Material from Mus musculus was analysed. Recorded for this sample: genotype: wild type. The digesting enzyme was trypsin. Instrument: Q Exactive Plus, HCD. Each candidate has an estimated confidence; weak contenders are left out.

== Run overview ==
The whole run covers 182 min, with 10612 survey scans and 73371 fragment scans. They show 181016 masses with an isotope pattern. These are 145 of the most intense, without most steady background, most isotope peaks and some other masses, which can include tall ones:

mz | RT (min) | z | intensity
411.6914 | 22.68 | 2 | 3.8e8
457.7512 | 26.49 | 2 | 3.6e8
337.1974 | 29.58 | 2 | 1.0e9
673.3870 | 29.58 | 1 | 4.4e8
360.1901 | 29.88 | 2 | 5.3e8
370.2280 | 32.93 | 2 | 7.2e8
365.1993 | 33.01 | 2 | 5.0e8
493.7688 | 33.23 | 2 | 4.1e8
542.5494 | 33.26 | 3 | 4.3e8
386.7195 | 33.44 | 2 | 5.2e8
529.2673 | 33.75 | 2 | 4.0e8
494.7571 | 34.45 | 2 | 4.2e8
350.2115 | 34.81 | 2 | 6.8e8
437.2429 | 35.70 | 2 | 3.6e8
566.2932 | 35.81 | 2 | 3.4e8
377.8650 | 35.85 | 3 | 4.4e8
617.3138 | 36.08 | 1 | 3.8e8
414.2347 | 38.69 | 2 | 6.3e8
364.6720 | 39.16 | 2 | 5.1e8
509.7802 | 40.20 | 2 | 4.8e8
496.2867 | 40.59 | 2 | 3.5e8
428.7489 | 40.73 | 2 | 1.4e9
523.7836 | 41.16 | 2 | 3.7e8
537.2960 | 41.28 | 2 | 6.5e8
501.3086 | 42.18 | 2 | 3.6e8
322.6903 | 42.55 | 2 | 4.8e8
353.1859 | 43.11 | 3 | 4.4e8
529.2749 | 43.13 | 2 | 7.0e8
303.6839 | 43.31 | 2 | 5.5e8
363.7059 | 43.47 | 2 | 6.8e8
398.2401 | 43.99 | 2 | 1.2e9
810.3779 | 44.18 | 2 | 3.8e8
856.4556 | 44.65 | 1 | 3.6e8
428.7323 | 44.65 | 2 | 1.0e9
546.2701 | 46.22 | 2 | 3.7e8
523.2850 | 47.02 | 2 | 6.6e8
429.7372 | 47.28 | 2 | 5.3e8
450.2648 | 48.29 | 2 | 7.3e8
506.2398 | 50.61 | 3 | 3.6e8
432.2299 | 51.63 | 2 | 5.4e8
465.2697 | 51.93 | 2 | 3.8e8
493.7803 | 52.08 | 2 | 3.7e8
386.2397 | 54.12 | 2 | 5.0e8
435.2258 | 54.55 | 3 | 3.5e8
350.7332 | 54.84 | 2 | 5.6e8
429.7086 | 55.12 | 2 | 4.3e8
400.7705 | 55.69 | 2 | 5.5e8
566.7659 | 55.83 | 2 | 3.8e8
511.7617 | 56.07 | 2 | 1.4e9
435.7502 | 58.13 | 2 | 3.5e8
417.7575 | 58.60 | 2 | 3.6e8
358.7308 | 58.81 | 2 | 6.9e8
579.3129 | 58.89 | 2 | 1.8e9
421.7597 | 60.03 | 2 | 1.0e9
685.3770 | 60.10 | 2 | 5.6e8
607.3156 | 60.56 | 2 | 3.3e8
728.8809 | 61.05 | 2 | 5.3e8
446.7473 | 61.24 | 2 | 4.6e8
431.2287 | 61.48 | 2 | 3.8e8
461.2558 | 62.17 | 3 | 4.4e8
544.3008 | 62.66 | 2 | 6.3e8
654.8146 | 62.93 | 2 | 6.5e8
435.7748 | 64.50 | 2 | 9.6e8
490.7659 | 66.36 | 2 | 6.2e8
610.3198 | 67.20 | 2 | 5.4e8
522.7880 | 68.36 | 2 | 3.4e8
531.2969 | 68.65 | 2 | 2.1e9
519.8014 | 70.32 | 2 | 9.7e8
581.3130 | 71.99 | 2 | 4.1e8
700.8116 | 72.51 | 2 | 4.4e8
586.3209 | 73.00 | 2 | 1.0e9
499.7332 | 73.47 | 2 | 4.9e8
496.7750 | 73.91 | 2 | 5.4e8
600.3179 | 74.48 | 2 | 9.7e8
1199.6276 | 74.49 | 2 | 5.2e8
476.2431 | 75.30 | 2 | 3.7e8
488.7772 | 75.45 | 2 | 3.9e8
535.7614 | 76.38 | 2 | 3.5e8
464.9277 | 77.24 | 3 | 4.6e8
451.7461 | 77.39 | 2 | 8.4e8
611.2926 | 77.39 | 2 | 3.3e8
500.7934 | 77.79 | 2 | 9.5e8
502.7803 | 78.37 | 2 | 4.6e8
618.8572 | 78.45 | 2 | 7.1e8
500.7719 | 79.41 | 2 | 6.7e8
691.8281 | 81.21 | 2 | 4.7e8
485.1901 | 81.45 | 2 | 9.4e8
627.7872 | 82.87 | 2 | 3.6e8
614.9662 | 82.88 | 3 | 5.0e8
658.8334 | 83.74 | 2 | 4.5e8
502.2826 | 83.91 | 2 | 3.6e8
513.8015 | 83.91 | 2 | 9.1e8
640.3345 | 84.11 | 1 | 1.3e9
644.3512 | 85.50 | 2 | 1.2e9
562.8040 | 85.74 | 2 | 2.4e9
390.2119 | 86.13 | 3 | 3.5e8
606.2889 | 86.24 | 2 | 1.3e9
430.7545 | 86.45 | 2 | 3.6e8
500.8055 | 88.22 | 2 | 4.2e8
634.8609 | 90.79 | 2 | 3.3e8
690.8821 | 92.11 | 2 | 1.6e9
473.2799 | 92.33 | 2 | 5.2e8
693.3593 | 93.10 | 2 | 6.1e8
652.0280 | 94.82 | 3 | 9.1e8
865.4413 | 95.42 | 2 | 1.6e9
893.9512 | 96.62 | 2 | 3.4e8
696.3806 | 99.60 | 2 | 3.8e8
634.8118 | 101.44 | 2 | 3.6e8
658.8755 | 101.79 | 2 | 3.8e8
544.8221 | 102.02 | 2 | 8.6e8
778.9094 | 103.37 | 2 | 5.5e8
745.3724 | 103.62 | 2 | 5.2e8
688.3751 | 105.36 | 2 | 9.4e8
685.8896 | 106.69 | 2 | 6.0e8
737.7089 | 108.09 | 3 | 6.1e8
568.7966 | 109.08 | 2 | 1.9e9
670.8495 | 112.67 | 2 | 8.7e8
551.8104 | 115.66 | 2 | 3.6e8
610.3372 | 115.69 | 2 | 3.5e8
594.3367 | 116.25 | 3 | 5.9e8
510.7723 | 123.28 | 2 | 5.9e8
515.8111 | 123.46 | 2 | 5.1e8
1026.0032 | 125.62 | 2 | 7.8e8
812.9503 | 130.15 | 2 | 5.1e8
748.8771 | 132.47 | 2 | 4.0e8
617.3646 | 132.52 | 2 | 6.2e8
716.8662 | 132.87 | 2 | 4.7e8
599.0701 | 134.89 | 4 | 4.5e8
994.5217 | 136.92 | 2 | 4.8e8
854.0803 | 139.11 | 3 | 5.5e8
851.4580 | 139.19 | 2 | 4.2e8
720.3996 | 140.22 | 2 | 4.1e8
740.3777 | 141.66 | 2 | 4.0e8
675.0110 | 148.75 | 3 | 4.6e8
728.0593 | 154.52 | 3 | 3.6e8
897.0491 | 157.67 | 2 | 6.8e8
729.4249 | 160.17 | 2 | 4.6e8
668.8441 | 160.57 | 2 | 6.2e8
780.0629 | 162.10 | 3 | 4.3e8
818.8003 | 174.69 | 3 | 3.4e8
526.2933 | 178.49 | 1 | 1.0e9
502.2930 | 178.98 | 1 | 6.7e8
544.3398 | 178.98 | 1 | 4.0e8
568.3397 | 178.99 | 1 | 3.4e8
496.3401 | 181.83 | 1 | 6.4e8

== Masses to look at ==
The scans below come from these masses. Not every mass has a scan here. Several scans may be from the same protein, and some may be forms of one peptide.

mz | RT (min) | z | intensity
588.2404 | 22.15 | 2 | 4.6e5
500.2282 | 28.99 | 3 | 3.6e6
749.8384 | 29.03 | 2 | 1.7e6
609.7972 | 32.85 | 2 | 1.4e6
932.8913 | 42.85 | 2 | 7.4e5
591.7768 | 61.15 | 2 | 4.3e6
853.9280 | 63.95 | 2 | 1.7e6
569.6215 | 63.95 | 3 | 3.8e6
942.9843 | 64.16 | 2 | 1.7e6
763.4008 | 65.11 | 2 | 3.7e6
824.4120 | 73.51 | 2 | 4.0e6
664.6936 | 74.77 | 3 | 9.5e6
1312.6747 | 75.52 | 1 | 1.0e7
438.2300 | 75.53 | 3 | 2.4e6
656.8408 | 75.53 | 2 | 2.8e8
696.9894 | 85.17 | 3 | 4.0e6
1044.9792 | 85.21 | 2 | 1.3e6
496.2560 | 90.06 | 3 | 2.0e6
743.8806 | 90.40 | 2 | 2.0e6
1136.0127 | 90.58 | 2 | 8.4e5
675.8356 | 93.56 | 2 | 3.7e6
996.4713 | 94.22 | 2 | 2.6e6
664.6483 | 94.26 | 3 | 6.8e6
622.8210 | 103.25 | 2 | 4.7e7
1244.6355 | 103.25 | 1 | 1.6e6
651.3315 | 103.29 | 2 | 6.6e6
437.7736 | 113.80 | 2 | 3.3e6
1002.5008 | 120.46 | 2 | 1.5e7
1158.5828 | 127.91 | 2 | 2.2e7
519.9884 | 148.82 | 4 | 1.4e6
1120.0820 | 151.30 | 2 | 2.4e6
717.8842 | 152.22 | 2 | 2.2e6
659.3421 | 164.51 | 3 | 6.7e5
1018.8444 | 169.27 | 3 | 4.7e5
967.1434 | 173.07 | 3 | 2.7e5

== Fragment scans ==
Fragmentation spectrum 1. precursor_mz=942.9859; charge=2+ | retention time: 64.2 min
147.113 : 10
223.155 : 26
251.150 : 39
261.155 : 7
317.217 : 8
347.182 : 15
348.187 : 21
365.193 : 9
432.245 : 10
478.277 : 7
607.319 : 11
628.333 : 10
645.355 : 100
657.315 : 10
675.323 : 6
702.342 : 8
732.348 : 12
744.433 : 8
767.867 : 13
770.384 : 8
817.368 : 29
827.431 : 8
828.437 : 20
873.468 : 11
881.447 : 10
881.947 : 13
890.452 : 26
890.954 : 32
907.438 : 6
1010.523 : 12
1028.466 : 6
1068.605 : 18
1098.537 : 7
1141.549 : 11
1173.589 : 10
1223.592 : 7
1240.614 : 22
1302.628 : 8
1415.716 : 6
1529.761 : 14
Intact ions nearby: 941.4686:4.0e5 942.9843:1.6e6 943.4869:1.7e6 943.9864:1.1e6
Best match: AASGTK[+57.0215]EDPNLVPSISNK (0.25); or [+57.0215]-AASGTKEDPNLVPSISNK (0.05); or AASGTKE[+57.0215]DPNLVPSISNK (0.05)
Source protein: Cytochrome c oxidase subunit 5B, mitochondrial (Cox5b, P19536), if the peptide is right
Marked peaks (best match): y1 = 147.11, y2 = 261.16, y3 = 348.19, y6-NH3 = 628.33, y6 = 645.36, b7 = 702.34, b8 = 817.37, y15 2+ = 828.44, b10 = 1028.47, y10 = 1068.61, b11 = 1141.55, b12-NH3 = 1223.59, b12 = 1240.61

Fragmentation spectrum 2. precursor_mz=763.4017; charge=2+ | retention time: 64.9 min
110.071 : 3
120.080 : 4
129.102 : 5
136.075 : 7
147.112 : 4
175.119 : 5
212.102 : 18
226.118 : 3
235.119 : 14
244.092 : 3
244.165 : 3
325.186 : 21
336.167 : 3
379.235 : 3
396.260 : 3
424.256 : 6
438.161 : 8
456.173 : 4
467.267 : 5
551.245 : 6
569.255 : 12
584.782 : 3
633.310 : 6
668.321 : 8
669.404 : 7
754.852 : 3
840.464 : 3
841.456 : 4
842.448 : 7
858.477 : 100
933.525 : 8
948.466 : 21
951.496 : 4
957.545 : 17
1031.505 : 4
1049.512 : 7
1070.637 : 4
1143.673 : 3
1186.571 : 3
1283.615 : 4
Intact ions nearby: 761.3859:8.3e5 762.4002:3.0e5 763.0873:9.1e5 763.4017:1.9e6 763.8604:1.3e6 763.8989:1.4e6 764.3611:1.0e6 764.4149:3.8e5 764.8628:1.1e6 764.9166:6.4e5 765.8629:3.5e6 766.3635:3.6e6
Best match: EDPNLVPSISNK[+57.0215]R (0.35)
Source protein: Cytochrome c oxidase subunit 5B, mitochondrial (Cox5b, P19536), if the peptide is right
Marked peaks: y1 = 175.12, internal-PN = 212.10, internal-PNL = 325.19, internal-PNLV = 424.26, b4-H2O = 438.16, b4 = 456.17, b5-H2O = 551.25, b5 = 569.26, b6 = 668.32, y7-H2O = 840.46, y7-NH3 = 841.46, y7 = 858.48, b9-NH3 = 948.47, y8 = 957.55, y9 = 1070.64

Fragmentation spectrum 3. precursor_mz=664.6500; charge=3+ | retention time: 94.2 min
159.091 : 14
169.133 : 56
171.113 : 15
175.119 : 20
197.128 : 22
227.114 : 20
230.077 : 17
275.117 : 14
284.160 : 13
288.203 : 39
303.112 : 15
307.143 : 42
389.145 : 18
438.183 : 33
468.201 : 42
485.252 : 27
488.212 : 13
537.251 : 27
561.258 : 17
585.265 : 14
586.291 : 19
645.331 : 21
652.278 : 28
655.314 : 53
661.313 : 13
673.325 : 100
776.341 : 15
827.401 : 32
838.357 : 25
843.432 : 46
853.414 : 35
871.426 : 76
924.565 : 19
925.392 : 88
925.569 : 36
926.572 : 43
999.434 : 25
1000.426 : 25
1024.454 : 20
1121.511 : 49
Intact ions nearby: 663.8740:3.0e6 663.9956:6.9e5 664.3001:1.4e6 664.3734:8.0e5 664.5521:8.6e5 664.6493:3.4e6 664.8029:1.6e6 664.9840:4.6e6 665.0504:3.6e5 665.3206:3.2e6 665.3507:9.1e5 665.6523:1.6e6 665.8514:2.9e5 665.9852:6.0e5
Best match: NRVDTSPTPVSWDVMC[+57.0215]K (0.99)
Source protein: NADH dehydrogenase [ubiquinone] 1 beta subcomplex subunit 8, mitochondrial (Ndufb8, Q9D6J5)
Marked peaks: Imm-W = 159.09, internal-PV-CO = 169.13, internal-PV = 197.13, internal-PVS = 284.16, y2 = 307.14, internal-SWD = 389.15, y3 = 438.18, internal-VSWD = 488.21, y4 = 537.25, y9 2+ = 561.26, internal-PVSWD = 585.27, b5 = 586.29, a6 = 645.33, y5 = 652.28, b6-H2O = 655.31, b6 = 673.33, y6 = 838.36, a8 = 843.43, b8-H2O = 853.41, b8 = 871.43, y7 = 925.39, y8 = 1024.45, y9 = 1121.51

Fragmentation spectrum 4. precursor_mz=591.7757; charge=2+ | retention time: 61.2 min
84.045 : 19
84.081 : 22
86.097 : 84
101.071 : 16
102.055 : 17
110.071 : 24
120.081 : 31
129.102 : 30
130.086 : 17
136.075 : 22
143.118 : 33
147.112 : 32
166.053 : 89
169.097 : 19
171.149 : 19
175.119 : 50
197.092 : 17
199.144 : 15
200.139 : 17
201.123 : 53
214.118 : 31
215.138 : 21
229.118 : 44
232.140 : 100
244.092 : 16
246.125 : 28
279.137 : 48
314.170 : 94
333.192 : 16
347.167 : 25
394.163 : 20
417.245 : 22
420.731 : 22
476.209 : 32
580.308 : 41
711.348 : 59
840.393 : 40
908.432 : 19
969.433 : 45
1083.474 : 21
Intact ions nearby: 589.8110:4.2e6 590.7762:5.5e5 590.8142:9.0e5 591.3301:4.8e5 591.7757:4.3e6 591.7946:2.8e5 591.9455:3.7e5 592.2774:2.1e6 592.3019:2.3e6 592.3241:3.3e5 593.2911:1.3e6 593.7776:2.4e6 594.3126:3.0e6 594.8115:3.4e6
Best match: VNEEMYIER (0.99)
Source protein: Calcium-dependent secretion activator 1 (Cadps, Q80TJ1)
Marked peaks: Imm-E-H2O = 84.05, Imm-L/I = 86.10, Imm-E = 102.06, Imm-Y = 136.08, y1 = 175.12, b2-NH3 = 197.09, b2 = 214.12, y3 = 417.25, y4 = 580.31, y5 = 711.35, y6 = 840.39, y7 = 969.43, y8 = 1083.47

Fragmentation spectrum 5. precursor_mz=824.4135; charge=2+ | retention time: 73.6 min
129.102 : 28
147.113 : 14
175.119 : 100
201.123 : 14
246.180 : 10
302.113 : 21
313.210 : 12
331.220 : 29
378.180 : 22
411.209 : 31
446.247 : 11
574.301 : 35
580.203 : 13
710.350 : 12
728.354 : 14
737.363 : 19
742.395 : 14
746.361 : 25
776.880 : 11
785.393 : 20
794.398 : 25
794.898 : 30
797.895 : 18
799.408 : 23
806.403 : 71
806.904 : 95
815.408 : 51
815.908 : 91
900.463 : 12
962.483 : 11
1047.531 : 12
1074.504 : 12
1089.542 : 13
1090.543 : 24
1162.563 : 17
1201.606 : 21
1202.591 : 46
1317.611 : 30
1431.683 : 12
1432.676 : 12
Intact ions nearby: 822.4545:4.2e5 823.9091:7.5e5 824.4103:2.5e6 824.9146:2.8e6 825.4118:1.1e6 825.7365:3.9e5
Best match: KEDIDFTGPAPVC[+57.0215]AK (0.90)
Source protein: Probable leucine--tRNA ligase, mitochondrial (Lars2, Q8VDC0)
Marked peaks: y1-H2O = 129.10, y1 = 147.11, y2-NH3 = 201.12, y3 = 378.18, y5 = 574.30, y7 = 742.40, y8 = 799.41, prec-H2O 2+ = 815.41, prec-H2O 2+ isotope = 815.91, y9 = 900.46, y10 = 1047.53, b10 = 1074.50, y11 = 1162.56

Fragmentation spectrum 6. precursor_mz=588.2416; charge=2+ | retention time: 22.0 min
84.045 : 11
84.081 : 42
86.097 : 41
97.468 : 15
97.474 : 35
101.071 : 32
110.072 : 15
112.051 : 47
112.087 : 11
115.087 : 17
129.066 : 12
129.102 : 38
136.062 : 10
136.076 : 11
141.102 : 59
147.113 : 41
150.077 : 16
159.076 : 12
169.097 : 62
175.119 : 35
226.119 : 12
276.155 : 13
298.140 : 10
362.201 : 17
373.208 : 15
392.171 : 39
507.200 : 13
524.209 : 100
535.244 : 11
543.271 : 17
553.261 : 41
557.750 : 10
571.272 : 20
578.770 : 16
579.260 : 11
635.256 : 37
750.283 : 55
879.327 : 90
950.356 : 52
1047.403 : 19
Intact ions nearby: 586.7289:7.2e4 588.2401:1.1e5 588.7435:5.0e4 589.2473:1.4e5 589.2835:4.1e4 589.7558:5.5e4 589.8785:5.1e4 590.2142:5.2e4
Best match: GAPAEDQDC[+57.0215]GR (0.99)
Source protein: Sortilin (Sort1, Q6PHU5)
Marked peaks: Imm-E-H2O = 84.05, a2 = 101.07, Imm-R-NH3 = 112.09, b2 = 129.07, internal-AP-CO = 141.10, internal-AP = 169.10, y1 = 175.12, b3 = 226.12, internal-PAE = 298.14, y3 = 392.17, y4 = 507.20, y9 2+ = 524.21, y5 = 635.26, y6 = 750.28, y7 = 879.33, y8 = 950.36, y9 = 1047.40

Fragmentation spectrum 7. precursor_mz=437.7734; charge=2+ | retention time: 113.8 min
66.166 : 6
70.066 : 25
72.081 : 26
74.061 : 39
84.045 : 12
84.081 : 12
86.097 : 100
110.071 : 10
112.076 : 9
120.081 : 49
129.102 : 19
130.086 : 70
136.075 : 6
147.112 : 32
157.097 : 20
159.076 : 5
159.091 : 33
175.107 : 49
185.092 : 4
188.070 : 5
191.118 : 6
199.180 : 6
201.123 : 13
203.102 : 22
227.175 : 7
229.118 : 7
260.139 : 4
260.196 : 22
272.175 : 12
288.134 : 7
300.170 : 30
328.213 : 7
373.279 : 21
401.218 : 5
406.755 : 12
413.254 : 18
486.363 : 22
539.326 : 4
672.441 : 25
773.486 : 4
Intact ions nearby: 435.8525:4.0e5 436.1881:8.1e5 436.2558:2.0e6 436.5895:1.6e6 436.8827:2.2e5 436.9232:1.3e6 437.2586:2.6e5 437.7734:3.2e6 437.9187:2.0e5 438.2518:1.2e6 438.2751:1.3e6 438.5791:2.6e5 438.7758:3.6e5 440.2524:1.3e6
Best match: TTWLLLK (0.99)
Source protein: Actin-binding LIM protein 2 (Ablim2, Q8BL65)
Marked peaks: a1 = 74.06, Imm-K-NH3 = 84.08, Imm-L/I = 86.10, y1-H2O = 129.10, y1-NH3 = 130.09, y1 = 147.11, Imm-W = 159.09, a2 = 175.11, b2-H2O = 185.09, internal-LL-CO = 199.18, b2 = 203.10, internal-LL = 227.18, internal-TW-CO = 260.14, y2 = 260.20, internal-WL-CO = 272.18, internal-TW = 288.13, internal-WL = 300.17, y5-NH3 2+ = 328.21, y3 = 373.28, internal-TWL = 401.22, internal-WLL = 413.25, y4 = 486.36, y5 = 672.44, y6 = 773.49

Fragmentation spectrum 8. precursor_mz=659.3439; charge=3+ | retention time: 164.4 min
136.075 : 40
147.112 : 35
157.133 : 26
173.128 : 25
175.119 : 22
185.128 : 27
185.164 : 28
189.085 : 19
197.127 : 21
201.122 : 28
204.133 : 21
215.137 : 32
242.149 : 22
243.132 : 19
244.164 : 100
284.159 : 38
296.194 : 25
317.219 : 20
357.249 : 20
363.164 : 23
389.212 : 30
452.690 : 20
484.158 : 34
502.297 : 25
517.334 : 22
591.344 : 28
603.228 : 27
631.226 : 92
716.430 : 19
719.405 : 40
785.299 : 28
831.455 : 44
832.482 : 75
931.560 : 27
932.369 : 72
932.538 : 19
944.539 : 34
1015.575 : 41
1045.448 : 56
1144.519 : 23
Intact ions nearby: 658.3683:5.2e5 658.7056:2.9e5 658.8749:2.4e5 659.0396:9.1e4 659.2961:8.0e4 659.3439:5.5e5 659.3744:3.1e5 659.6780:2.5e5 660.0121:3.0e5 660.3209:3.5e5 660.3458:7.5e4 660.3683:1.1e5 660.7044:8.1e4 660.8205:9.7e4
Best match: DAC[+57.0215]HFPGFLVLQSFLPK (0.99)
Source protein: WD repeat and FYVE domain-containing protein 3 (Wdfy3, Q6VNB8)
Marked peaks: y1 = 147.11, internal-LQ = 242.15, y2 = 244.16, y3 = 357.25, internal-QSF = 363.16, b4 = 484.16, y5 = 591.34, a5 = 603.23, b5 = 631.23, y6 = 719.41, b7 = 785.30, y7 = 832.48, y8 = 931.56, b8 = 932.37, b9 = 1045.45, b10 = 1144.52

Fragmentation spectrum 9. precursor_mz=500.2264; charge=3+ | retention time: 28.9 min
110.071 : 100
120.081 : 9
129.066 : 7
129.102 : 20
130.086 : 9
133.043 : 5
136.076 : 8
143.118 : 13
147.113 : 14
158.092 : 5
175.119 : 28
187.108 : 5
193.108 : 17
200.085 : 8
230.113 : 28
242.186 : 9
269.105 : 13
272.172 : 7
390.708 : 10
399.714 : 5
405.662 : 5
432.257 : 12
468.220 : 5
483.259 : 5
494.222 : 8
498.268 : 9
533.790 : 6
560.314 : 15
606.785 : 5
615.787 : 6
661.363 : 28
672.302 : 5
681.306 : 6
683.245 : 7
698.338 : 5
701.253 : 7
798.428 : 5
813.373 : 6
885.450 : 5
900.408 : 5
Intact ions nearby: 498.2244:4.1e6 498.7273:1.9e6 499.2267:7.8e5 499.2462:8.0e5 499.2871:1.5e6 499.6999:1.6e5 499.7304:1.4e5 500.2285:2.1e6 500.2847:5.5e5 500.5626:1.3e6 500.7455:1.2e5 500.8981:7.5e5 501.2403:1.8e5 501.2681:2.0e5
Best match: HMN[+0.9840]ETSHTQGSLR (0.95)
Source protein: BDNF/NT-3 growth factors receptor (Ntrk2, P15209)
Marked peaks: Imm-H = 110.07, y1-NH3 = 158.09, y1 = 175.12, internal-TQ = 230.11, b2 = 269.11, y7-H2O 2+ = 390.71, y7 2+ = 399.71, y4 = 432.26, prec-H2O 3+ = 494.22, y5 = 560.31, y11-H2O 2+ = 606.79, y11 2+ = 615.79, y6 = 661.36, y12-H2O 2+ = 672.30, y12 2+ = 681.31, b6-H2O = 683.25, b6 = 701.25, y7 = 798.43, y8 = 885.45

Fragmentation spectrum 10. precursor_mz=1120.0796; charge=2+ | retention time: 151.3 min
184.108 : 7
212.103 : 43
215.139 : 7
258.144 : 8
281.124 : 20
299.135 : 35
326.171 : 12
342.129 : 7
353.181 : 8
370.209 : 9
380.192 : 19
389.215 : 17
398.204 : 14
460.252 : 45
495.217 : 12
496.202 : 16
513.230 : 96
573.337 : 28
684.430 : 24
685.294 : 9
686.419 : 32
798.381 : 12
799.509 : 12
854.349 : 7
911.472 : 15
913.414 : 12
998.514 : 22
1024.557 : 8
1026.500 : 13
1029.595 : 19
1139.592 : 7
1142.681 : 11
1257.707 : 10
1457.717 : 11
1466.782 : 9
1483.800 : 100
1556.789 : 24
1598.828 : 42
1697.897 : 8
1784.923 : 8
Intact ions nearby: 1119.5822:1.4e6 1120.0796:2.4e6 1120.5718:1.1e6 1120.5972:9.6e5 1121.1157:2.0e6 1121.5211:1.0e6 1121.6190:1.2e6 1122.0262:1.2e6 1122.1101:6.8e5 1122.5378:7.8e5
Best match: LEPNSVDPEN[+0.9840]ITEILIANQK at M+1 (0.90)
Source protein: BDNF/NT-3 growth factors receptor (Ntrk2, P15209)
Marked peaks: internal-PN-CO = 184.11, internal-PN = 212.10, a2 = 215.14, y2-NH3 = 258.14, internal-PNS-H2O = 281.12, internal-PNS = 299.14, internal-DPE = 342.13, y3 = 389.22, internal-PNSV = 398.20, y4 = 460.25, internal-PNSVD = 513.23, y5 = 573.34, y6 = 686.42, y7 = 799.51, y18 2+ = 998.51, y9 = 1029.60, y10 = 1142.68, y11 = 1257.71, y13-NH3 = 1466.78, y13 = 1483.80, y14 = 1598.83, y15 = 1697.90, y16 = 1784.92

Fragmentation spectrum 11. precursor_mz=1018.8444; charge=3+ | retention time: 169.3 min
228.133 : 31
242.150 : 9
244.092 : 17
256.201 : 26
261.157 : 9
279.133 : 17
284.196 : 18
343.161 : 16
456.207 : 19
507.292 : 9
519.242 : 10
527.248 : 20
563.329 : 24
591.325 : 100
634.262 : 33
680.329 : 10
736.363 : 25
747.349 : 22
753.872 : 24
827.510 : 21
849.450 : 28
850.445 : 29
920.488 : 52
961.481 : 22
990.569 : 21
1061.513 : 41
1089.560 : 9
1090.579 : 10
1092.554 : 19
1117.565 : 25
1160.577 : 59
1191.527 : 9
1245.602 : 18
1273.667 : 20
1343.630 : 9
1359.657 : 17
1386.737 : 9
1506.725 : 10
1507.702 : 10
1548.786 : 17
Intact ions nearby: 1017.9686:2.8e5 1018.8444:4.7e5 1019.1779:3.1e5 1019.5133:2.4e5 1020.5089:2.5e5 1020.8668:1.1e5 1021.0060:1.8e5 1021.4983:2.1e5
Best match: RASYIPASDGVQNFFQIVSNLLDEENK (0.99)
Source protein: Adhesion G protein-coupled receptor B3 (Adgrb3, Q80ZF8)
Marked peaks: internal-VQ = 228.13, internal-QI = 242.15, internal-EN = 244.09, y2 = 261.16, y4 = 519.24, internal-PASDGV = 527.25, a5 = 563.33, b5 = 591.33, y5 = 634.26, b13 2+ = 680.33, y6 = 747.35, b14 2+ = 753.87, b9 = 961.48, y9 = 1061.51, b11 = 1117.57, y10 = 1160.58, b12 = 1245.60, y11 = 1273.67, b13 = 1359.66, b14 = 1506.73, y13 = 1548.79

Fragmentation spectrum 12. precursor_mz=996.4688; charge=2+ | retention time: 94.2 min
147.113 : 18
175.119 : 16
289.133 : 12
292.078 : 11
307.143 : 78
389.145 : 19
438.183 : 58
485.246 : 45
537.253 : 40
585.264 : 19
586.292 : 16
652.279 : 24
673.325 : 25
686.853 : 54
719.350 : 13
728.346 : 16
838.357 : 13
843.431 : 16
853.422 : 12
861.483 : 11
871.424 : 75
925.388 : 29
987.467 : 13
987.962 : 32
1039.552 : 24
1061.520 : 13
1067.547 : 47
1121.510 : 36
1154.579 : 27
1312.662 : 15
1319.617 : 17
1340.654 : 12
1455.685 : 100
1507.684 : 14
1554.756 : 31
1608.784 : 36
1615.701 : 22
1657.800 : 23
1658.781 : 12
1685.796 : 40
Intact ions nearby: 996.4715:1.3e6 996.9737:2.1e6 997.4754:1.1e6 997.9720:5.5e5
The same neutral mass as scan 3, at another charge and at about the same time. Shared peaks include scan 3's b8, y2, y3, y4, y5, y6, y7 and y9.
Best match: NRVDTSPTPVSWDVMC[+57.0215]K (0.99)
Source protein: NADH dehydrogenase [ubiquinone] 1 beta subcomplex subunit 8, mitochondrial (Ndufb8, Q9D6J5)
Marked peaks: y1 = 147.11, y2-H2O = 289.13, internal-MC[+57.0215] = 292.08, y2 = 307.14, internal-SWD = 389.15, y3 = 438.18, b4 = 485.25, y4 = 537.25, internal-PVSWD = 585.26, b5 = 586.29, y5 = 652.28, b6 = 673.33, b13 2+ = 728.35, y6 = 838.36, a8 = 843.43, b8-H2O = 853.42, b8 = 871.42, y7 = 925.39, prec-H2O 2+ = 987.47, prec-NH3 2+ = 987.96, a10 = 1039.55, b10 = 1067.55, y9 = 1121.51, b11 = 1154.58, a12 = 1312.66, y11 = 1319.62, b12 = 1340.65, b13 = 1455.69, y13 = 1507.68, b14 = 1554.76, a15 = 1657.80, b15 = 1685.80

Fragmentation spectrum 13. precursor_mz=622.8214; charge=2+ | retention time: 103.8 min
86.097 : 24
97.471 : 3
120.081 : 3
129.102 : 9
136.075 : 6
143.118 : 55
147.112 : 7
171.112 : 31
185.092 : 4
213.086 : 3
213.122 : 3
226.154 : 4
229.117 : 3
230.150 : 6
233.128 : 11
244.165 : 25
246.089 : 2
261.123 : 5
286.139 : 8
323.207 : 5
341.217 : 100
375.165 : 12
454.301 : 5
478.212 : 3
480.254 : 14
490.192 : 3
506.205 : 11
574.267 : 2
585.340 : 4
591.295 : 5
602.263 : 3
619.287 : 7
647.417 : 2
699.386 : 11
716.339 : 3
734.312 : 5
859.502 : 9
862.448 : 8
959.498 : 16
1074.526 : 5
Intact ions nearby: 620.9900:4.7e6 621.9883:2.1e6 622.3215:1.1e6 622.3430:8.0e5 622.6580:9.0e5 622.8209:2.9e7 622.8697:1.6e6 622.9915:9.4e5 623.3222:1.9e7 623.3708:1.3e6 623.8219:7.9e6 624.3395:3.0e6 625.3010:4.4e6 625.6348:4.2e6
Best match: GLDPYNMLPPK (0.99)
Source protein: Cytochrome c oxidase subunit 5B, mitochondrial (Cox5b, P19536)
Marked peaks: Imm-L/I = 86.10, y1-H2O = 129.10, Imm-Y = 136.08, a2 = 143.12, y1 = 147.11, b2 = 171.11, internal-DP-CO = 185.09, internal-DP = 213.09, y2-H2O = 226.15, internal-LD = 229.12, internal-PY-CO = 233.13, y2 = 244.17, internal-NM = 246.09, internal-PY = 261.12, b3 = 286.14, y3-H2O = 323.21, y3 = 341.22, internal-PYN = 375.17, y4 = 454.30, y8 2+ = 480.25, internal-DPYN = 490.19, internal-PYNM = 506.21, y5 = 585.34, internal-PYNML = 619.29, y6 = 699.39, internal-PYNMLP = 716.34, y7 = 862.45, y8 = 959.50, y9 = 1074.53

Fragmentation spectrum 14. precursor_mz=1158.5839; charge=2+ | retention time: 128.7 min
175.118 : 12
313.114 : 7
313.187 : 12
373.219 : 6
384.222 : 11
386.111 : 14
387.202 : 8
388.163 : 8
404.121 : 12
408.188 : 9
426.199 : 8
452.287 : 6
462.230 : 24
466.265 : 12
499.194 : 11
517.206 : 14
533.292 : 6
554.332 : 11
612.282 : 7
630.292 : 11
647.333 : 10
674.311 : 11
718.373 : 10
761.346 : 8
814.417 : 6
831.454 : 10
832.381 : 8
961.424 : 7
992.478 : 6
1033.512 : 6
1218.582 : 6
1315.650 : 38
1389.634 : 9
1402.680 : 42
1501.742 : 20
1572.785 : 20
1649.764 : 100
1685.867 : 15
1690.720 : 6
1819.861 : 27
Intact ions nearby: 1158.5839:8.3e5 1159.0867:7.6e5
Best match: LAQALGLPYSEVIEASPDGTER (0.90)
Source protein: Probable leucine--tRNA ligase, mitochondrial (Lars2, Q8VDC0)
Marked peaks: y1 = 175.12, b3 = 313.19, b4 = 384.22, y3-H2O = 387.20, y4 = 462.23, b6 = 554.33, y6 = 674.31, y7 = 761.35, y8 = 832.38, y9 = 961.42, y13 = 1389.63, y15 = 1649.76, y17 = 1819.86
Probable second peptide in the scan: ENC[+57.0215]LILAVSPANSDLANSDALK, 2+, precursor 1158.08. Ions: b3 = 404.12, b4 = 517.21, y5 = 533.29, b5 = 630.29, y6 = 647.33, y7 = 718.37, b7 = 814.42, y8 = 831.45, y10 = 1033.51, y13 = 1315.65, y14 = 1402.68, y15 = 1501.74, y16 = 1572.79, y17 = 1685.87

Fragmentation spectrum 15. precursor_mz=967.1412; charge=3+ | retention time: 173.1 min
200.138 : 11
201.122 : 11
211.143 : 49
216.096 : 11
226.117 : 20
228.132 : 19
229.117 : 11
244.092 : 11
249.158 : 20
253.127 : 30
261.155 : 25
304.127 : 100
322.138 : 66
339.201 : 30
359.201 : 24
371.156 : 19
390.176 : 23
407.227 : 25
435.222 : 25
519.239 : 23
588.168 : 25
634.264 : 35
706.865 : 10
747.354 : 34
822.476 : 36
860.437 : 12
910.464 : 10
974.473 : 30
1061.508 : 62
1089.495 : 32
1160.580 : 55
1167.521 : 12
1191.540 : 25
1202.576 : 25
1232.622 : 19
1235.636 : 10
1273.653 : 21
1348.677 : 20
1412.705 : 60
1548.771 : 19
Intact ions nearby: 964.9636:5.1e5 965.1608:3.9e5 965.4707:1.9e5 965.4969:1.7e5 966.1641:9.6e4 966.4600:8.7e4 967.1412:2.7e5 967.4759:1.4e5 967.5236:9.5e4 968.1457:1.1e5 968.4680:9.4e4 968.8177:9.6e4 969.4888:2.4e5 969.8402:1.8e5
Best match: ASYIPASDGVQNFFQIVSNLLDEENK at M+1 (0.50); or ASYIPASDGVQN[+0.9840]FFQIVSNLLDEENK (0.25); or ASYIPASDGVQ[+0.9840]NFFQIVSNLLDEENK (0.10)
Source protein: Adhesion G protein-coupled receptor B3 (Adgrb3, Q80ZF8)
Marked peaks (best match): internal-VQ-CO = 200.14, internal-LD-CO = 201.12, internal-IP = 211.14, internal-EN-CO = 216.10, internal-VQ = 228.13, internal-LD = 229.12, internal-EN = 244.09, y2 = 261.16, b3-H2O = 304.13, b3 = 322.14, internal-PASD = 371.16, internal-QNF = 390.18, a4 = 407.23, b4 = 435.22, y4 = 519.24, y5 = 634.26, y6 = 747.35, y7 = 860.44, y8 = 974.47, y9 = 1061.51, y10 = 1160.58, y11 = 1273.65, y13 = 1548.77

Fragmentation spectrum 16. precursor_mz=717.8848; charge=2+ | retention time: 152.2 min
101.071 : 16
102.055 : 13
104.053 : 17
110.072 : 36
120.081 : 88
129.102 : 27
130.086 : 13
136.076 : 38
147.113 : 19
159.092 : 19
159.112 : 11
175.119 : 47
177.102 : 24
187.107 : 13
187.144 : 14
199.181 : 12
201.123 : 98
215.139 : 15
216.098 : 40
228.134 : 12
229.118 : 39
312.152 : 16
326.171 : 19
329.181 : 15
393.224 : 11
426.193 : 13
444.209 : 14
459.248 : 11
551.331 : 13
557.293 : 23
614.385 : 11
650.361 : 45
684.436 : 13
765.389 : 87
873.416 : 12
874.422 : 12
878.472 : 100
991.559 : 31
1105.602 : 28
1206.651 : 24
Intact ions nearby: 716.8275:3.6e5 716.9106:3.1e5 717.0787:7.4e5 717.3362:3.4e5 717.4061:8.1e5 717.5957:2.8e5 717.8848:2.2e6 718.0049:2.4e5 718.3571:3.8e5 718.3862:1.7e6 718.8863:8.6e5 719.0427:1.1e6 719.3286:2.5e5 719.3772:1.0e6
Best match: DITNLIN[+0.9840]NTFIR (0.98)
Source protein: Sortilin (Sort1, Q6PHU5)
Marked peaks: Imm-F = 120.08, y1 = 175.12, internal-IT-CO = 187.14, a2 = 201.12, internal-IT = 215.14, internal-TN = 216.10, internal-NL = 228.13, b2 = 229.12, b3-H2O = 312.15, internal-ITN = 329.18, b4 = 444.21, b5 = 557.29, y5 = 650.36, y6 = 765.39, y7 = 878.47, y8 = 991.56, y9 = 1105.60, y10 = 1206.65

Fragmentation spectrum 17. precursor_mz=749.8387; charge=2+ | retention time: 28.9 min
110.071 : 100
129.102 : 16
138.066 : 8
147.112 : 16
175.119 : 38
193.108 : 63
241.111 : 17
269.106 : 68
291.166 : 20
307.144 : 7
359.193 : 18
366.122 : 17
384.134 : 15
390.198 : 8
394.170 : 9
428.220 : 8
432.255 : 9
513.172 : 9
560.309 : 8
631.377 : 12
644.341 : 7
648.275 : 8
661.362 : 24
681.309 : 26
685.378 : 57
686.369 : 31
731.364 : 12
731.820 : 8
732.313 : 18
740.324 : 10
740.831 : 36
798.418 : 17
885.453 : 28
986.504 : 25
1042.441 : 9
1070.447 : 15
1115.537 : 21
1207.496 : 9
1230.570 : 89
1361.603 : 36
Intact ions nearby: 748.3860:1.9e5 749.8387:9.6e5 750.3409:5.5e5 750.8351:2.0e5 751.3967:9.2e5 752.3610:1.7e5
The same neutral mass as scan 9, in a different charge state and at about the same time. Recurring here: scan 9's b2, y1, y4, y5, y6, y7, y8 and y12 2+.
Best match: HMN[+0.9840]ETSHTQGSLR (0.99)
Source protein: BDNF/NT-3 growth factors receptor (Ntrk2, P15209)
Marked peaks: Imm-H = 110.07, y1 = 175.12, a2 = 241.11, b2 = 269.11, b3-H2O = 366.12, b3 = 384.13, y4 = 432.26, b4 = 513.17, y5 = 560.31, y6-NH3 = 644.34, y6 = 661.36, y12 2+ = 681.31, prec-H2O 2+ = 740.83, y7 = 798.42, y8 = 885.45, y9 = 986.50, y10 = 1115.54, y11 = 1230.57, y12 = 1361.60

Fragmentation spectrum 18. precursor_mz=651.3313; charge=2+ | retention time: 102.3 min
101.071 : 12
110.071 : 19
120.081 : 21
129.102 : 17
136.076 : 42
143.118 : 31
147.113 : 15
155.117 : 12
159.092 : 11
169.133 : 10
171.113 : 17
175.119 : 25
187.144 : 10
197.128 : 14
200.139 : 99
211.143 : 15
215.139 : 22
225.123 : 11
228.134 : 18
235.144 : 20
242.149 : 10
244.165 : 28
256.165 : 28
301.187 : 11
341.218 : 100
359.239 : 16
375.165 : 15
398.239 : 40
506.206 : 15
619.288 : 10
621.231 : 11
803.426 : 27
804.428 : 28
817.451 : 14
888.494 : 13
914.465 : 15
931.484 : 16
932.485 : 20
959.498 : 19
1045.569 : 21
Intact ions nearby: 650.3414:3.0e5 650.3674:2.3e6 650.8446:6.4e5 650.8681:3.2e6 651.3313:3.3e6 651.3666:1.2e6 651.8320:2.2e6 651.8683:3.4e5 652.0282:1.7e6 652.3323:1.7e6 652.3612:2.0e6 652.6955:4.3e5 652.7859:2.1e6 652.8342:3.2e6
Compared with scan 13, the neutral mass is about 57.02 Da heavier. Shared peaks include that scan's y1, y2, y3 and y8. Shifted by that mass: scan 13's b2 to 228.13.
Best match: [+57.0215]-GLDPYNMLPPK (0.60)
Source protein: Cytochrome c oxidase subunit 5B, mitochondrial (Cox5b, P19536), if the peptide is right
Marked peaks: y1-H2O = 129.10, Imm-Y = 136.08, y1 = 147.11, a2 = 200.14, b2 = 228.13, y2 = 244.17, y3 = 341.22, internal-PYN = 375.17, internal-PYNM = 506.21, internal-PYNML = 619.29, y8 = 959.50

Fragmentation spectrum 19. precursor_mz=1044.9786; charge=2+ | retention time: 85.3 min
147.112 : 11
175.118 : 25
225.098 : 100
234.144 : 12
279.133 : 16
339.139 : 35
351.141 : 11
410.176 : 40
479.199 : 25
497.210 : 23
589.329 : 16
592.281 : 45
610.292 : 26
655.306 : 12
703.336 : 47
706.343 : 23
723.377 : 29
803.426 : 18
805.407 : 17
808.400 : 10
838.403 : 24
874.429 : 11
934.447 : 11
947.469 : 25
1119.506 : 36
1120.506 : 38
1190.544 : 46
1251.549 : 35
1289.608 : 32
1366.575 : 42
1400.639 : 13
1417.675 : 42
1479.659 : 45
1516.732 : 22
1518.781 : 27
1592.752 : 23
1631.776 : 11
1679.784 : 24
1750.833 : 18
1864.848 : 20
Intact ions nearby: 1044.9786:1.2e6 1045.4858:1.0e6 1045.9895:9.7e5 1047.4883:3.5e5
Best match: SHNASIIDMGEESENQLSK (0.99)
Source protein: Calcium-dependent secretion activator 1 (Cadps, Q80TJ1)
Marked peaks: y1 = 147.11, b2 = 225.10, y2 = 234.14, b3 = 339.14, b4 = 410.18, b5-H2O = 479.20, b5 = 497.21, y5 = 589.33, b6-H2O = 592.28, b6 = 610.29, b7-NH3 = 706.34, b7 = 723.38, y7 = 805.41, b8 = 838.40, y8 = 934.45, y10 = 1120.51, y11 = 1251.55, y12 = 1366.58, y13 = 1479.66, y14 = 1592.75, y15 = 1679.78, y16 = 1750.83, y17 = 1864.85

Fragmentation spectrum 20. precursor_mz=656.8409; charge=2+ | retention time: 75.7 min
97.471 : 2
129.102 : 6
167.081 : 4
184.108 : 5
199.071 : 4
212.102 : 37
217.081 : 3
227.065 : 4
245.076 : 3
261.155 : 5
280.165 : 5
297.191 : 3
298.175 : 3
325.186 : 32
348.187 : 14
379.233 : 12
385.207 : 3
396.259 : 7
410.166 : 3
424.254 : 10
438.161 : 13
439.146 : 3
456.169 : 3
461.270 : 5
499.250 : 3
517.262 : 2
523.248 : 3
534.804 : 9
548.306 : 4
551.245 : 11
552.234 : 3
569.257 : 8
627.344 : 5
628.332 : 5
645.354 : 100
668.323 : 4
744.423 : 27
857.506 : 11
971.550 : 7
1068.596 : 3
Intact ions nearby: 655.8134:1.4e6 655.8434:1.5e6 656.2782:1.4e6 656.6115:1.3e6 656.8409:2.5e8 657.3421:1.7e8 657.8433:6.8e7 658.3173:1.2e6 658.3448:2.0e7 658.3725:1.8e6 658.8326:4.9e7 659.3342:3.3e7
Best match: EDPNLVPSISNK (0.99)
Source protein: Cytochrome c oxidase subunit 5B, mitochondrial (Cox5b, P19536)
Marked peaks: y1-H2O = 129.10, internal-PN-CO = 184.11, internal-PN = 212.10, a2 = 217.08, b2-H2O = 227.07, b2 = 245.08, y2 = 261.16, internal-PSI-H2O = 280.17, internal-PSI = 298.18, internal-PNL = 325.19, y3 = 348.19, internal-PSIS = 385.21, internal-PNLV = 424.25, b4-H2O = 438.16, b4-NH3 = 439.15, b4 = 456.17, y4 = 461.27, internal-PSISN = 499.25, y10 2+ = 534.80, y5 = 548.31, b5-H2O = 551.25, b5 = 569.26, y6-H2O = 627.34, y6-NH3 = 628.33, y6 = 645.35, b6 = 668.32, y7 = 744.42, y8 = 857.51, y9 = 971.55, y10 = 1068.60

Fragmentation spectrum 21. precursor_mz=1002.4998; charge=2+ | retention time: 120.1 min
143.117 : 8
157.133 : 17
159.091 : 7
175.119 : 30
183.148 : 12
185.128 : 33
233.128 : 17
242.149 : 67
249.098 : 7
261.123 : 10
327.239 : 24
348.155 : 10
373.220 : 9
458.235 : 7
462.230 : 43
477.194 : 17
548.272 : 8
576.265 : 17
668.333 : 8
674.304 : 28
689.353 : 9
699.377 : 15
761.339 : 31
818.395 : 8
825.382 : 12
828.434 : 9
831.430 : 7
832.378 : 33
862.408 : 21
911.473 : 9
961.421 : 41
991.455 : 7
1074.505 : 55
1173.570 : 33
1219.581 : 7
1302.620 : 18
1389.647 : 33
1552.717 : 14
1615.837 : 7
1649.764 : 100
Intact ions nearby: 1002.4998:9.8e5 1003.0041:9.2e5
Against scan 14, the neutral mass is about 312.17 Da lighter. Recurring here: scan 14's y1, y4, y6, y7, y8, y9, y13 and y15.
Best match: ALGLPYSEVIEASPDGTER (0.99)
Source protein: Probable leucine--tRNA ligase, mitochondrial (Lars2, Q8VDC0)
Marked peaks: a2 = 157.13, y1 = 175.12, b2 = 185.13, internal-PY-CO = 233.13, b3 = 242.15, internal-PY = 261.12, internal-PYS = 348.16, y4 = 462.23, internal-PYSE = 477.19, internal-PYSEV = 576.27, y6 = 674.30, internal-PYSEVI = 689.35, y7 = 761.34, y15 2+ = 825.38, b8 = 831.43, y8 = 832.38, y9 = 961.42, y10 = 1074.51, y11 = 1173.57, y12 = 1302.62, y13 = 1389.65, y14 = 1552.72, y15 = 1649.76

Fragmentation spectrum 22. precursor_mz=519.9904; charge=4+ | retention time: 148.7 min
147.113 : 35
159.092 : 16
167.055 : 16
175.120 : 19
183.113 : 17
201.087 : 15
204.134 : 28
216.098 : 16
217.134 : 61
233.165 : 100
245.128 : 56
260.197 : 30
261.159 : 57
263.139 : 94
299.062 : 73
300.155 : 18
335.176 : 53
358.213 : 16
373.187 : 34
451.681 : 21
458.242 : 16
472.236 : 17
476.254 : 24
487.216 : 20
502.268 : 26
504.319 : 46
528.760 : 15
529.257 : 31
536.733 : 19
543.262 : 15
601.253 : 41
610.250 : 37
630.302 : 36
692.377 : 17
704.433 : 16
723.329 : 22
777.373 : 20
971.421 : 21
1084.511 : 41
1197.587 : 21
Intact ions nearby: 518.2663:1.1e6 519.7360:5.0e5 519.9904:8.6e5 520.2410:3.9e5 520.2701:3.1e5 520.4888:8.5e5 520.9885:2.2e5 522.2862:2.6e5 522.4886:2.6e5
Best match: MIFNQM[+15.9949]SVEQC[+57.0215]KTQMGK at M+1 (0.85)
Marked peaks: y1 = 147.11, y2 = 204.13, y3 = 335.18, y6 = 692.38

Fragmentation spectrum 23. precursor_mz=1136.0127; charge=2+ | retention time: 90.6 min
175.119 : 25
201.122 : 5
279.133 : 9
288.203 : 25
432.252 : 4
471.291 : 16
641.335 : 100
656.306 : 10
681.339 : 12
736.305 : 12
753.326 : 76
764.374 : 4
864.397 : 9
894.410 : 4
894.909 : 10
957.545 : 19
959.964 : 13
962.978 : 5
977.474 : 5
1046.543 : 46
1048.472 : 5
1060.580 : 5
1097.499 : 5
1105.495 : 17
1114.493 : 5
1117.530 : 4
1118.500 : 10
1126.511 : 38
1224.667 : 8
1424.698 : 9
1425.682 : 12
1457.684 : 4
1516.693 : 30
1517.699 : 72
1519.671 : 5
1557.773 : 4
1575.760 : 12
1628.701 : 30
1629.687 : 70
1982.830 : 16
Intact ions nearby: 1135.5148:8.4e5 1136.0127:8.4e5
Best match: SQHERDPWYQWDHSELR at M+2 (0.85)
Source protein: NADH dehydrogenase [ubiquinone] 1 beta subcomplex subunit 8, mitochondrial (Ndufb8, Q9D6J5)
Marked peaks: y1 = 175.12, y2 = 288.20, y5 = 641.34, b6-NH3 = 736.31, b6 = 753.33, y13 2+ = 894.41, y13 2+ isotope = 894.91, y11 = 1516.69, y11 isotope = 1517.70

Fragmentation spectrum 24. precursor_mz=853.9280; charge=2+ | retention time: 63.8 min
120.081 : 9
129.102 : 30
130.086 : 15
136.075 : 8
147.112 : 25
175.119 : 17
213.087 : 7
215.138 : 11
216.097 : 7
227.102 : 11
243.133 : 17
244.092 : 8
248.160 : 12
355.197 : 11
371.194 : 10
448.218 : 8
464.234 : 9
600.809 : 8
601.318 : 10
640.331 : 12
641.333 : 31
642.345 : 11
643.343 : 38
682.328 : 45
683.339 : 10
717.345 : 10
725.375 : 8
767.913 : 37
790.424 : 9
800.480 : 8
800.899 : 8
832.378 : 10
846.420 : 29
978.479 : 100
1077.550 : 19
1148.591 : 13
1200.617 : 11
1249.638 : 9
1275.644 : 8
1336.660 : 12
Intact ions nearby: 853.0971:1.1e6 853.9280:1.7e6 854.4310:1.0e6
Best match: LEQSTAVPAQPHWDK (0.99)
Source protein: Presequence protease, mitochondrial (Pitrm1, Q8K411)
Marked peaks: y1-H2O = 129.10, y1-NH3 = 130.09, y1 = 147.11, a2 = 215.14, internal-QS = 216.10, b2 = 243.13, b3 = 371.19, y3 = 448.22, y5 = 682.33, internal-PAQPHW = 717.35, y8 = 978.48, y9 = 1077.55, y10 = 1148.59, y11 = 1249.64, y12 = 1336.66

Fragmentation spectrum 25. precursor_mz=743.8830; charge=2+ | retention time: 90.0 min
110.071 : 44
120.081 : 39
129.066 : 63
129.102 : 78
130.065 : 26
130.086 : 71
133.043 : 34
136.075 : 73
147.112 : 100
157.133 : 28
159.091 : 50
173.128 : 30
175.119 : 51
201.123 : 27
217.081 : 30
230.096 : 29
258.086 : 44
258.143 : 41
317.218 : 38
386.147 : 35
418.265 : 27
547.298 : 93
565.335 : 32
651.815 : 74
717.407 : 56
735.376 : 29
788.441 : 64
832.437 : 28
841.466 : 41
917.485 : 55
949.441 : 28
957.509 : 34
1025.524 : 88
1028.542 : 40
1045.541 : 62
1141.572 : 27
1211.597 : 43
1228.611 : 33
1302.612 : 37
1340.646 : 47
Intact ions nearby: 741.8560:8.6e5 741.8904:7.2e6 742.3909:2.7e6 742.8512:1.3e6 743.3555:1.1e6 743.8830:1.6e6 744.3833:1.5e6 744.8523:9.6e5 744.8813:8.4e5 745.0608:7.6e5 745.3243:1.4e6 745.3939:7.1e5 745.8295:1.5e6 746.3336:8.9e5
Best match: AIPC[+57.0215]QEAGLPFQR (0.90)
Marked peaks: Imm-F = 120.08, Imm-C(cam) = 133.04, a2 = 157.13, y1 = 175.12, internal-PC[+57.0215]Q = 386.15, y4 = 547.30, y11 2+ = 651.82, y6 = 717.41, y7 = 788.44, y8 = 917.49, y9 = 1045.54

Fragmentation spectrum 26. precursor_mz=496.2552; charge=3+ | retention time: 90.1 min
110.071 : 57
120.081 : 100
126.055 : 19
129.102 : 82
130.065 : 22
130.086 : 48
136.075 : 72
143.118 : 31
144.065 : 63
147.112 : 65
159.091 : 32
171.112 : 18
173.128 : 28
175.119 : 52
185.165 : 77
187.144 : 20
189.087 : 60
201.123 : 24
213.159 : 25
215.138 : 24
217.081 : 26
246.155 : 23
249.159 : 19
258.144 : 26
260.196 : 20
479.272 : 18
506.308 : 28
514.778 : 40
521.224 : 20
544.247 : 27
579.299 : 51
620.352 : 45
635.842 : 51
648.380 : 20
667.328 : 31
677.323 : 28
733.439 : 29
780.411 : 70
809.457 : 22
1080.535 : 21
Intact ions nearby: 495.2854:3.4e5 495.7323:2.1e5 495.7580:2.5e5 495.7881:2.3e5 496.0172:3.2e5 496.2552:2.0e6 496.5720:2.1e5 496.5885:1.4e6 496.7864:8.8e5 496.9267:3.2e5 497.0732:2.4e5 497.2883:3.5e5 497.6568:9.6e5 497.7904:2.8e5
Best match: DTLELRPAEWEK (0.90)
Source protein: Adhesion G protein-coupled receptor B3 (Adgrb3, Q80ZF8)
Marked peaks: y1-H2O = 129.10, y1-NH3 = 130.09, y1 = 147.11, Imm-W = 159.09, a2 = 189.09, b2 = 217.08, y2-H2O = 258.14, y8 2+ = 514.78, y9 2+ = 579.30, y10 2+ = 635.84

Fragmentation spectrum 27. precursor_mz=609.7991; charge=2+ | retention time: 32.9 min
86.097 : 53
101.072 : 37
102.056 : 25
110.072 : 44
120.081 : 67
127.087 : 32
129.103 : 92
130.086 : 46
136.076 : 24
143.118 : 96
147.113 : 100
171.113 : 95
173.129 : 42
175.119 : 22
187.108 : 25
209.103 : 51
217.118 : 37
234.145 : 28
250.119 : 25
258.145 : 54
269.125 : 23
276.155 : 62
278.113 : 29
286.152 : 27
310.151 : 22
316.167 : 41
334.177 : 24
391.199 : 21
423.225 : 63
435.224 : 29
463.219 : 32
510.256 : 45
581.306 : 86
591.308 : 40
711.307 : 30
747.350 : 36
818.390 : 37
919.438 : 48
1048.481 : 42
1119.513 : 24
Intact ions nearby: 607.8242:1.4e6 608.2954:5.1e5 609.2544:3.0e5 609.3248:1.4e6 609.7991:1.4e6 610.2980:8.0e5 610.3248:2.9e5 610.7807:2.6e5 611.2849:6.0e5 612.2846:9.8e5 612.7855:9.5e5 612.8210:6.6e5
Best match: VAETANEEEVK (0.95)
Source protein: ATP-binding cassette sub-family E member 1 (Abce1, P61222)
Marked peaks: Imm-E = 102.06, y1-H2O = 129.10, y1-NH3 = 130.09, a2 = 143.12, y1 = 147.11, b2 = 171.11, y6 = 747.35, y7 = 818.39, y8 = 919.44, y9 = 1048.48, y10 = 1119.51

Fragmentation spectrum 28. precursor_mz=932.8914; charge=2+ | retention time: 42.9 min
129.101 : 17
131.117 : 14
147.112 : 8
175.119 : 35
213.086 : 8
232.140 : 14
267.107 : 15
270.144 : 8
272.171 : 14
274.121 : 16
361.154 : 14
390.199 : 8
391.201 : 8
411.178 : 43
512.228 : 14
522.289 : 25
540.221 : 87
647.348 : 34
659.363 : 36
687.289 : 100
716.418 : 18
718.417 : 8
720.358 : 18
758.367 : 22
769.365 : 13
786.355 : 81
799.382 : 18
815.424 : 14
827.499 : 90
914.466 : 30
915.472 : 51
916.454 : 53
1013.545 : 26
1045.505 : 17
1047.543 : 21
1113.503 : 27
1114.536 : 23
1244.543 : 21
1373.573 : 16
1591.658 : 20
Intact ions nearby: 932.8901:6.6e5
Best match: LC[+57.0215]SMEMGQEHQYHSK (0.99)
Source protein: Calcium-dependent secretion activator 1 (Cadps, Q80TJ1)
Marked peaks: y1-H2O = 129.10, y1 = 147.11, b2 = 274.12, b3 = 361.15, y6 = 799.38, y9 = 1113.50, y10 = 1244.54, y11 = 1373.57, y13 = 1591.66

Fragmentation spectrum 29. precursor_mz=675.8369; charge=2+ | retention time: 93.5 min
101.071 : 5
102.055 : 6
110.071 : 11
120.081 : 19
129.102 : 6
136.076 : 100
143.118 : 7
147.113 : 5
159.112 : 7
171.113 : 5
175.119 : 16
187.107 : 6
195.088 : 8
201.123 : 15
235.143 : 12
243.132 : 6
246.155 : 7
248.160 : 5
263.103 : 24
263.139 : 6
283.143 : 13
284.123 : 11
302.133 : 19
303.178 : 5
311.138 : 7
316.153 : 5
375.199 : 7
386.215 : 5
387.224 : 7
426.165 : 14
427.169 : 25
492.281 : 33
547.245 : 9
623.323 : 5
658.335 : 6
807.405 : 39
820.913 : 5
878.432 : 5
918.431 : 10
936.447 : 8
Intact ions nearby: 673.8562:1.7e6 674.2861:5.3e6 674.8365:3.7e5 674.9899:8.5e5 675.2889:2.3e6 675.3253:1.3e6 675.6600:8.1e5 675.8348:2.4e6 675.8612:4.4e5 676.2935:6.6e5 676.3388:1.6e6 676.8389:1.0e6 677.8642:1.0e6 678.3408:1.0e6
Best match: VSDIEPSMPFTK (0.99)
Source protein: Presequence protease, mitochondrial (Pitrm1, Q8K411)
Marked peaks: Imm-E = 102.06, Imm-F = 120.08, y1-H2O = 129.10, y1 = 147.11, a2 = 159.11, b2 = 187.11, y2 = 248.16, b3-H2O = 284.12, b3 = 302.13, internal-SDI = 316.15, y4 = 492.28, y5 = 623.32, y7 = 807.41, y8-H2O = 918.43, y8 = 936.45

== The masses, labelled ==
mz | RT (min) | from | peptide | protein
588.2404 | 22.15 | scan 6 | GAPAEDQDC[+57.0215]GR | Sort1
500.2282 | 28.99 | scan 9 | HMN[+0.9840]ETSHTQGSLR | Ntrk2
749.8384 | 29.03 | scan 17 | HMN[+0.9840]ETSHTQGSLR | Ntrk2
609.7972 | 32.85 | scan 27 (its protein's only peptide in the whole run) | VAETANEEEVK | Abce1 (rests on one peptide)
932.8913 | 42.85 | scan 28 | LC[+57.0215]SMEMGQEHQYHSK | Cadps
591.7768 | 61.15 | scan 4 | VNEEMYIER | Cadps
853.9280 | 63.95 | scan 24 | LEQSTAVPAQPHWDK | Pitrm1
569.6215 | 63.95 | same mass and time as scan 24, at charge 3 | LEQSTAVPAQPHWDK | Pitrm1
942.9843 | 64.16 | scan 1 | AASGTK[+57.0215]EDPNLVPSISNK (only a guess) | Cox5b, if the peptide is right
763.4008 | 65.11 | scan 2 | EDPNLVPSISNK[+57.0215]R (only a guess) | Cox5b, if the peptide is right
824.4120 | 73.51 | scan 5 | KEDIDFTGPAPVC[+57.0215]AK | Lars2
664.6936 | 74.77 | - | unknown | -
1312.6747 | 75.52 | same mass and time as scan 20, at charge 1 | EDPNLVPSISNK | Cox5b
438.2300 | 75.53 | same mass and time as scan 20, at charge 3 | EDPNLVPSISNK | Cox5b
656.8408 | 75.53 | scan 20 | EDPNLVPSISNK | Cox5b
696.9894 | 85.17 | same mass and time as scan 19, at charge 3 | SHNASIIDMGEESENQLSK | Cadps
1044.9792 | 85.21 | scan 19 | SHNASIIDMGEESENQLSK | Cadps
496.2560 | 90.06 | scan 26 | DTLELRPAEWEK | Adgrb3
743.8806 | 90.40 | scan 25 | AIPC[+57.0215]QEAGLPFQR | -
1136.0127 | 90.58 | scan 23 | SQHERDPWYQWDHSELR at M+2 | Ndufb8
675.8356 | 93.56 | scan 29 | VSDIEPSMPFTK | Pitrm1
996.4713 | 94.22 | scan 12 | NRVDTSPTPVSWDVMC[+57.0215]K | Ndufb8
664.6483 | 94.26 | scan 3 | NRVDTSPTPVSWDVMC[+57.0215]K | Ndufb8
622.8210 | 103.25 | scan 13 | GLDPYNMLPPK | Cox5b
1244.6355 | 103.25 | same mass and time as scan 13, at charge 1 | GLDPYNMLPPK | Cox5b
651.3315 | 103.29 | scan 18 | [+57.0215]-GLDPYNMLPPK (uncertain) | Cox5b, if the peptide is right
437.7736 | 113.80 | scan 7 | TTWLLLK | Ablim2
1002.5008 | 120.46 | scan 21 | ALGLPYSEVIEASPDGTER | Lars2
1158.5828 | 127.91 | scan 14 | LAQALGLPYSEVIEASPDGTER | Lars2
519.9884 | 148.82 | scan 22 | MIFNQM[+15.9949]SVEQC[+57.0215]KTQMGK at M+1 | -
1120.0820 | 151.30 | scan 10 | LEPNSVDPEN[+0.9840]ITEILIANQK at M+1 | Ntrk2
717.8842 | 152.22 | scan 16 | DITNLIN[+0.9840]NTFIR | Sort1
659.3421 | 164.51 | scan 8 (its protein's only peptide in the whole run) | DAC[+57.0215]HFPGFLVLQSFLPK | Wdfy3 (rests on one peptide)
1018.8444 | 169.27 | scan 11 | RASYIPASDGVQNFFQIVSNLLDEENK | Adgrb3
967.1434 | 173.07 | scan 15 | ASYIPASDGVQNFFQIVSNLLDEENK at M+1 (uncertain) | Adgrb3

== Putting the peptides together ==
- Scans 3, 12 and 23: 2 peptides of NADH dehydrogenase [ubiquinone] 1 beta subcomplex subunit 8, mitochondrial (Ndufb8, Q9D6J5). These scans cover residues 82-98 and 115-131 of its 186 residues.
- Scans 4, 19 and 28: 3 peptides of Calcium-dependent secretion activator 1 (Cadps, Q80TJ1). These scans cover residues 371-389, 1153-1167 and 1250-1258 of its 1355 residues.
- Scans 5, 14 and 21: 3 peptides of Probable leucine--tRNA ligase, mitochondrial (Lars2, Q8VDC0). These scans cover residues 385-406 and 613-627 of its 902 residues.
- Scans 6 and 16: 2 peptides of Sortilin (Sort1, Q6PHU5). These scans cover residues 76-86 and 154-165 of its 825 residues.
- Scans 9, 10 and 17: 2 peptides of BDNF/NT-3 growth factors receptor (Ntrk2, P15209). These scans cover residues 58-77 and 239-251 of its 821 residues.
- Scans 11, 15 and 26: 3 peptides of Adhesion G protein-coupled receptor B3 (Adgrb3, Q80ZF8). These scans cover residues 632-658 and 1494-1505 of its 1522 residues.
- Scans 13 and 20: 2 peptides of Cytochrome c oxidase subunit 5B, mitochondrial (Cox5b, P19536). These scans cover residues 57-67 and 74-85 of its 128 residues. Scans 1, 2 and 18 may belong here too.
- Scans 24 and 29: 2 peptides of Presequence protease, mitochondrial (Pitrm1, Q8K411). These scans cover residues 291-305 and 562-573 of its 1036 residues.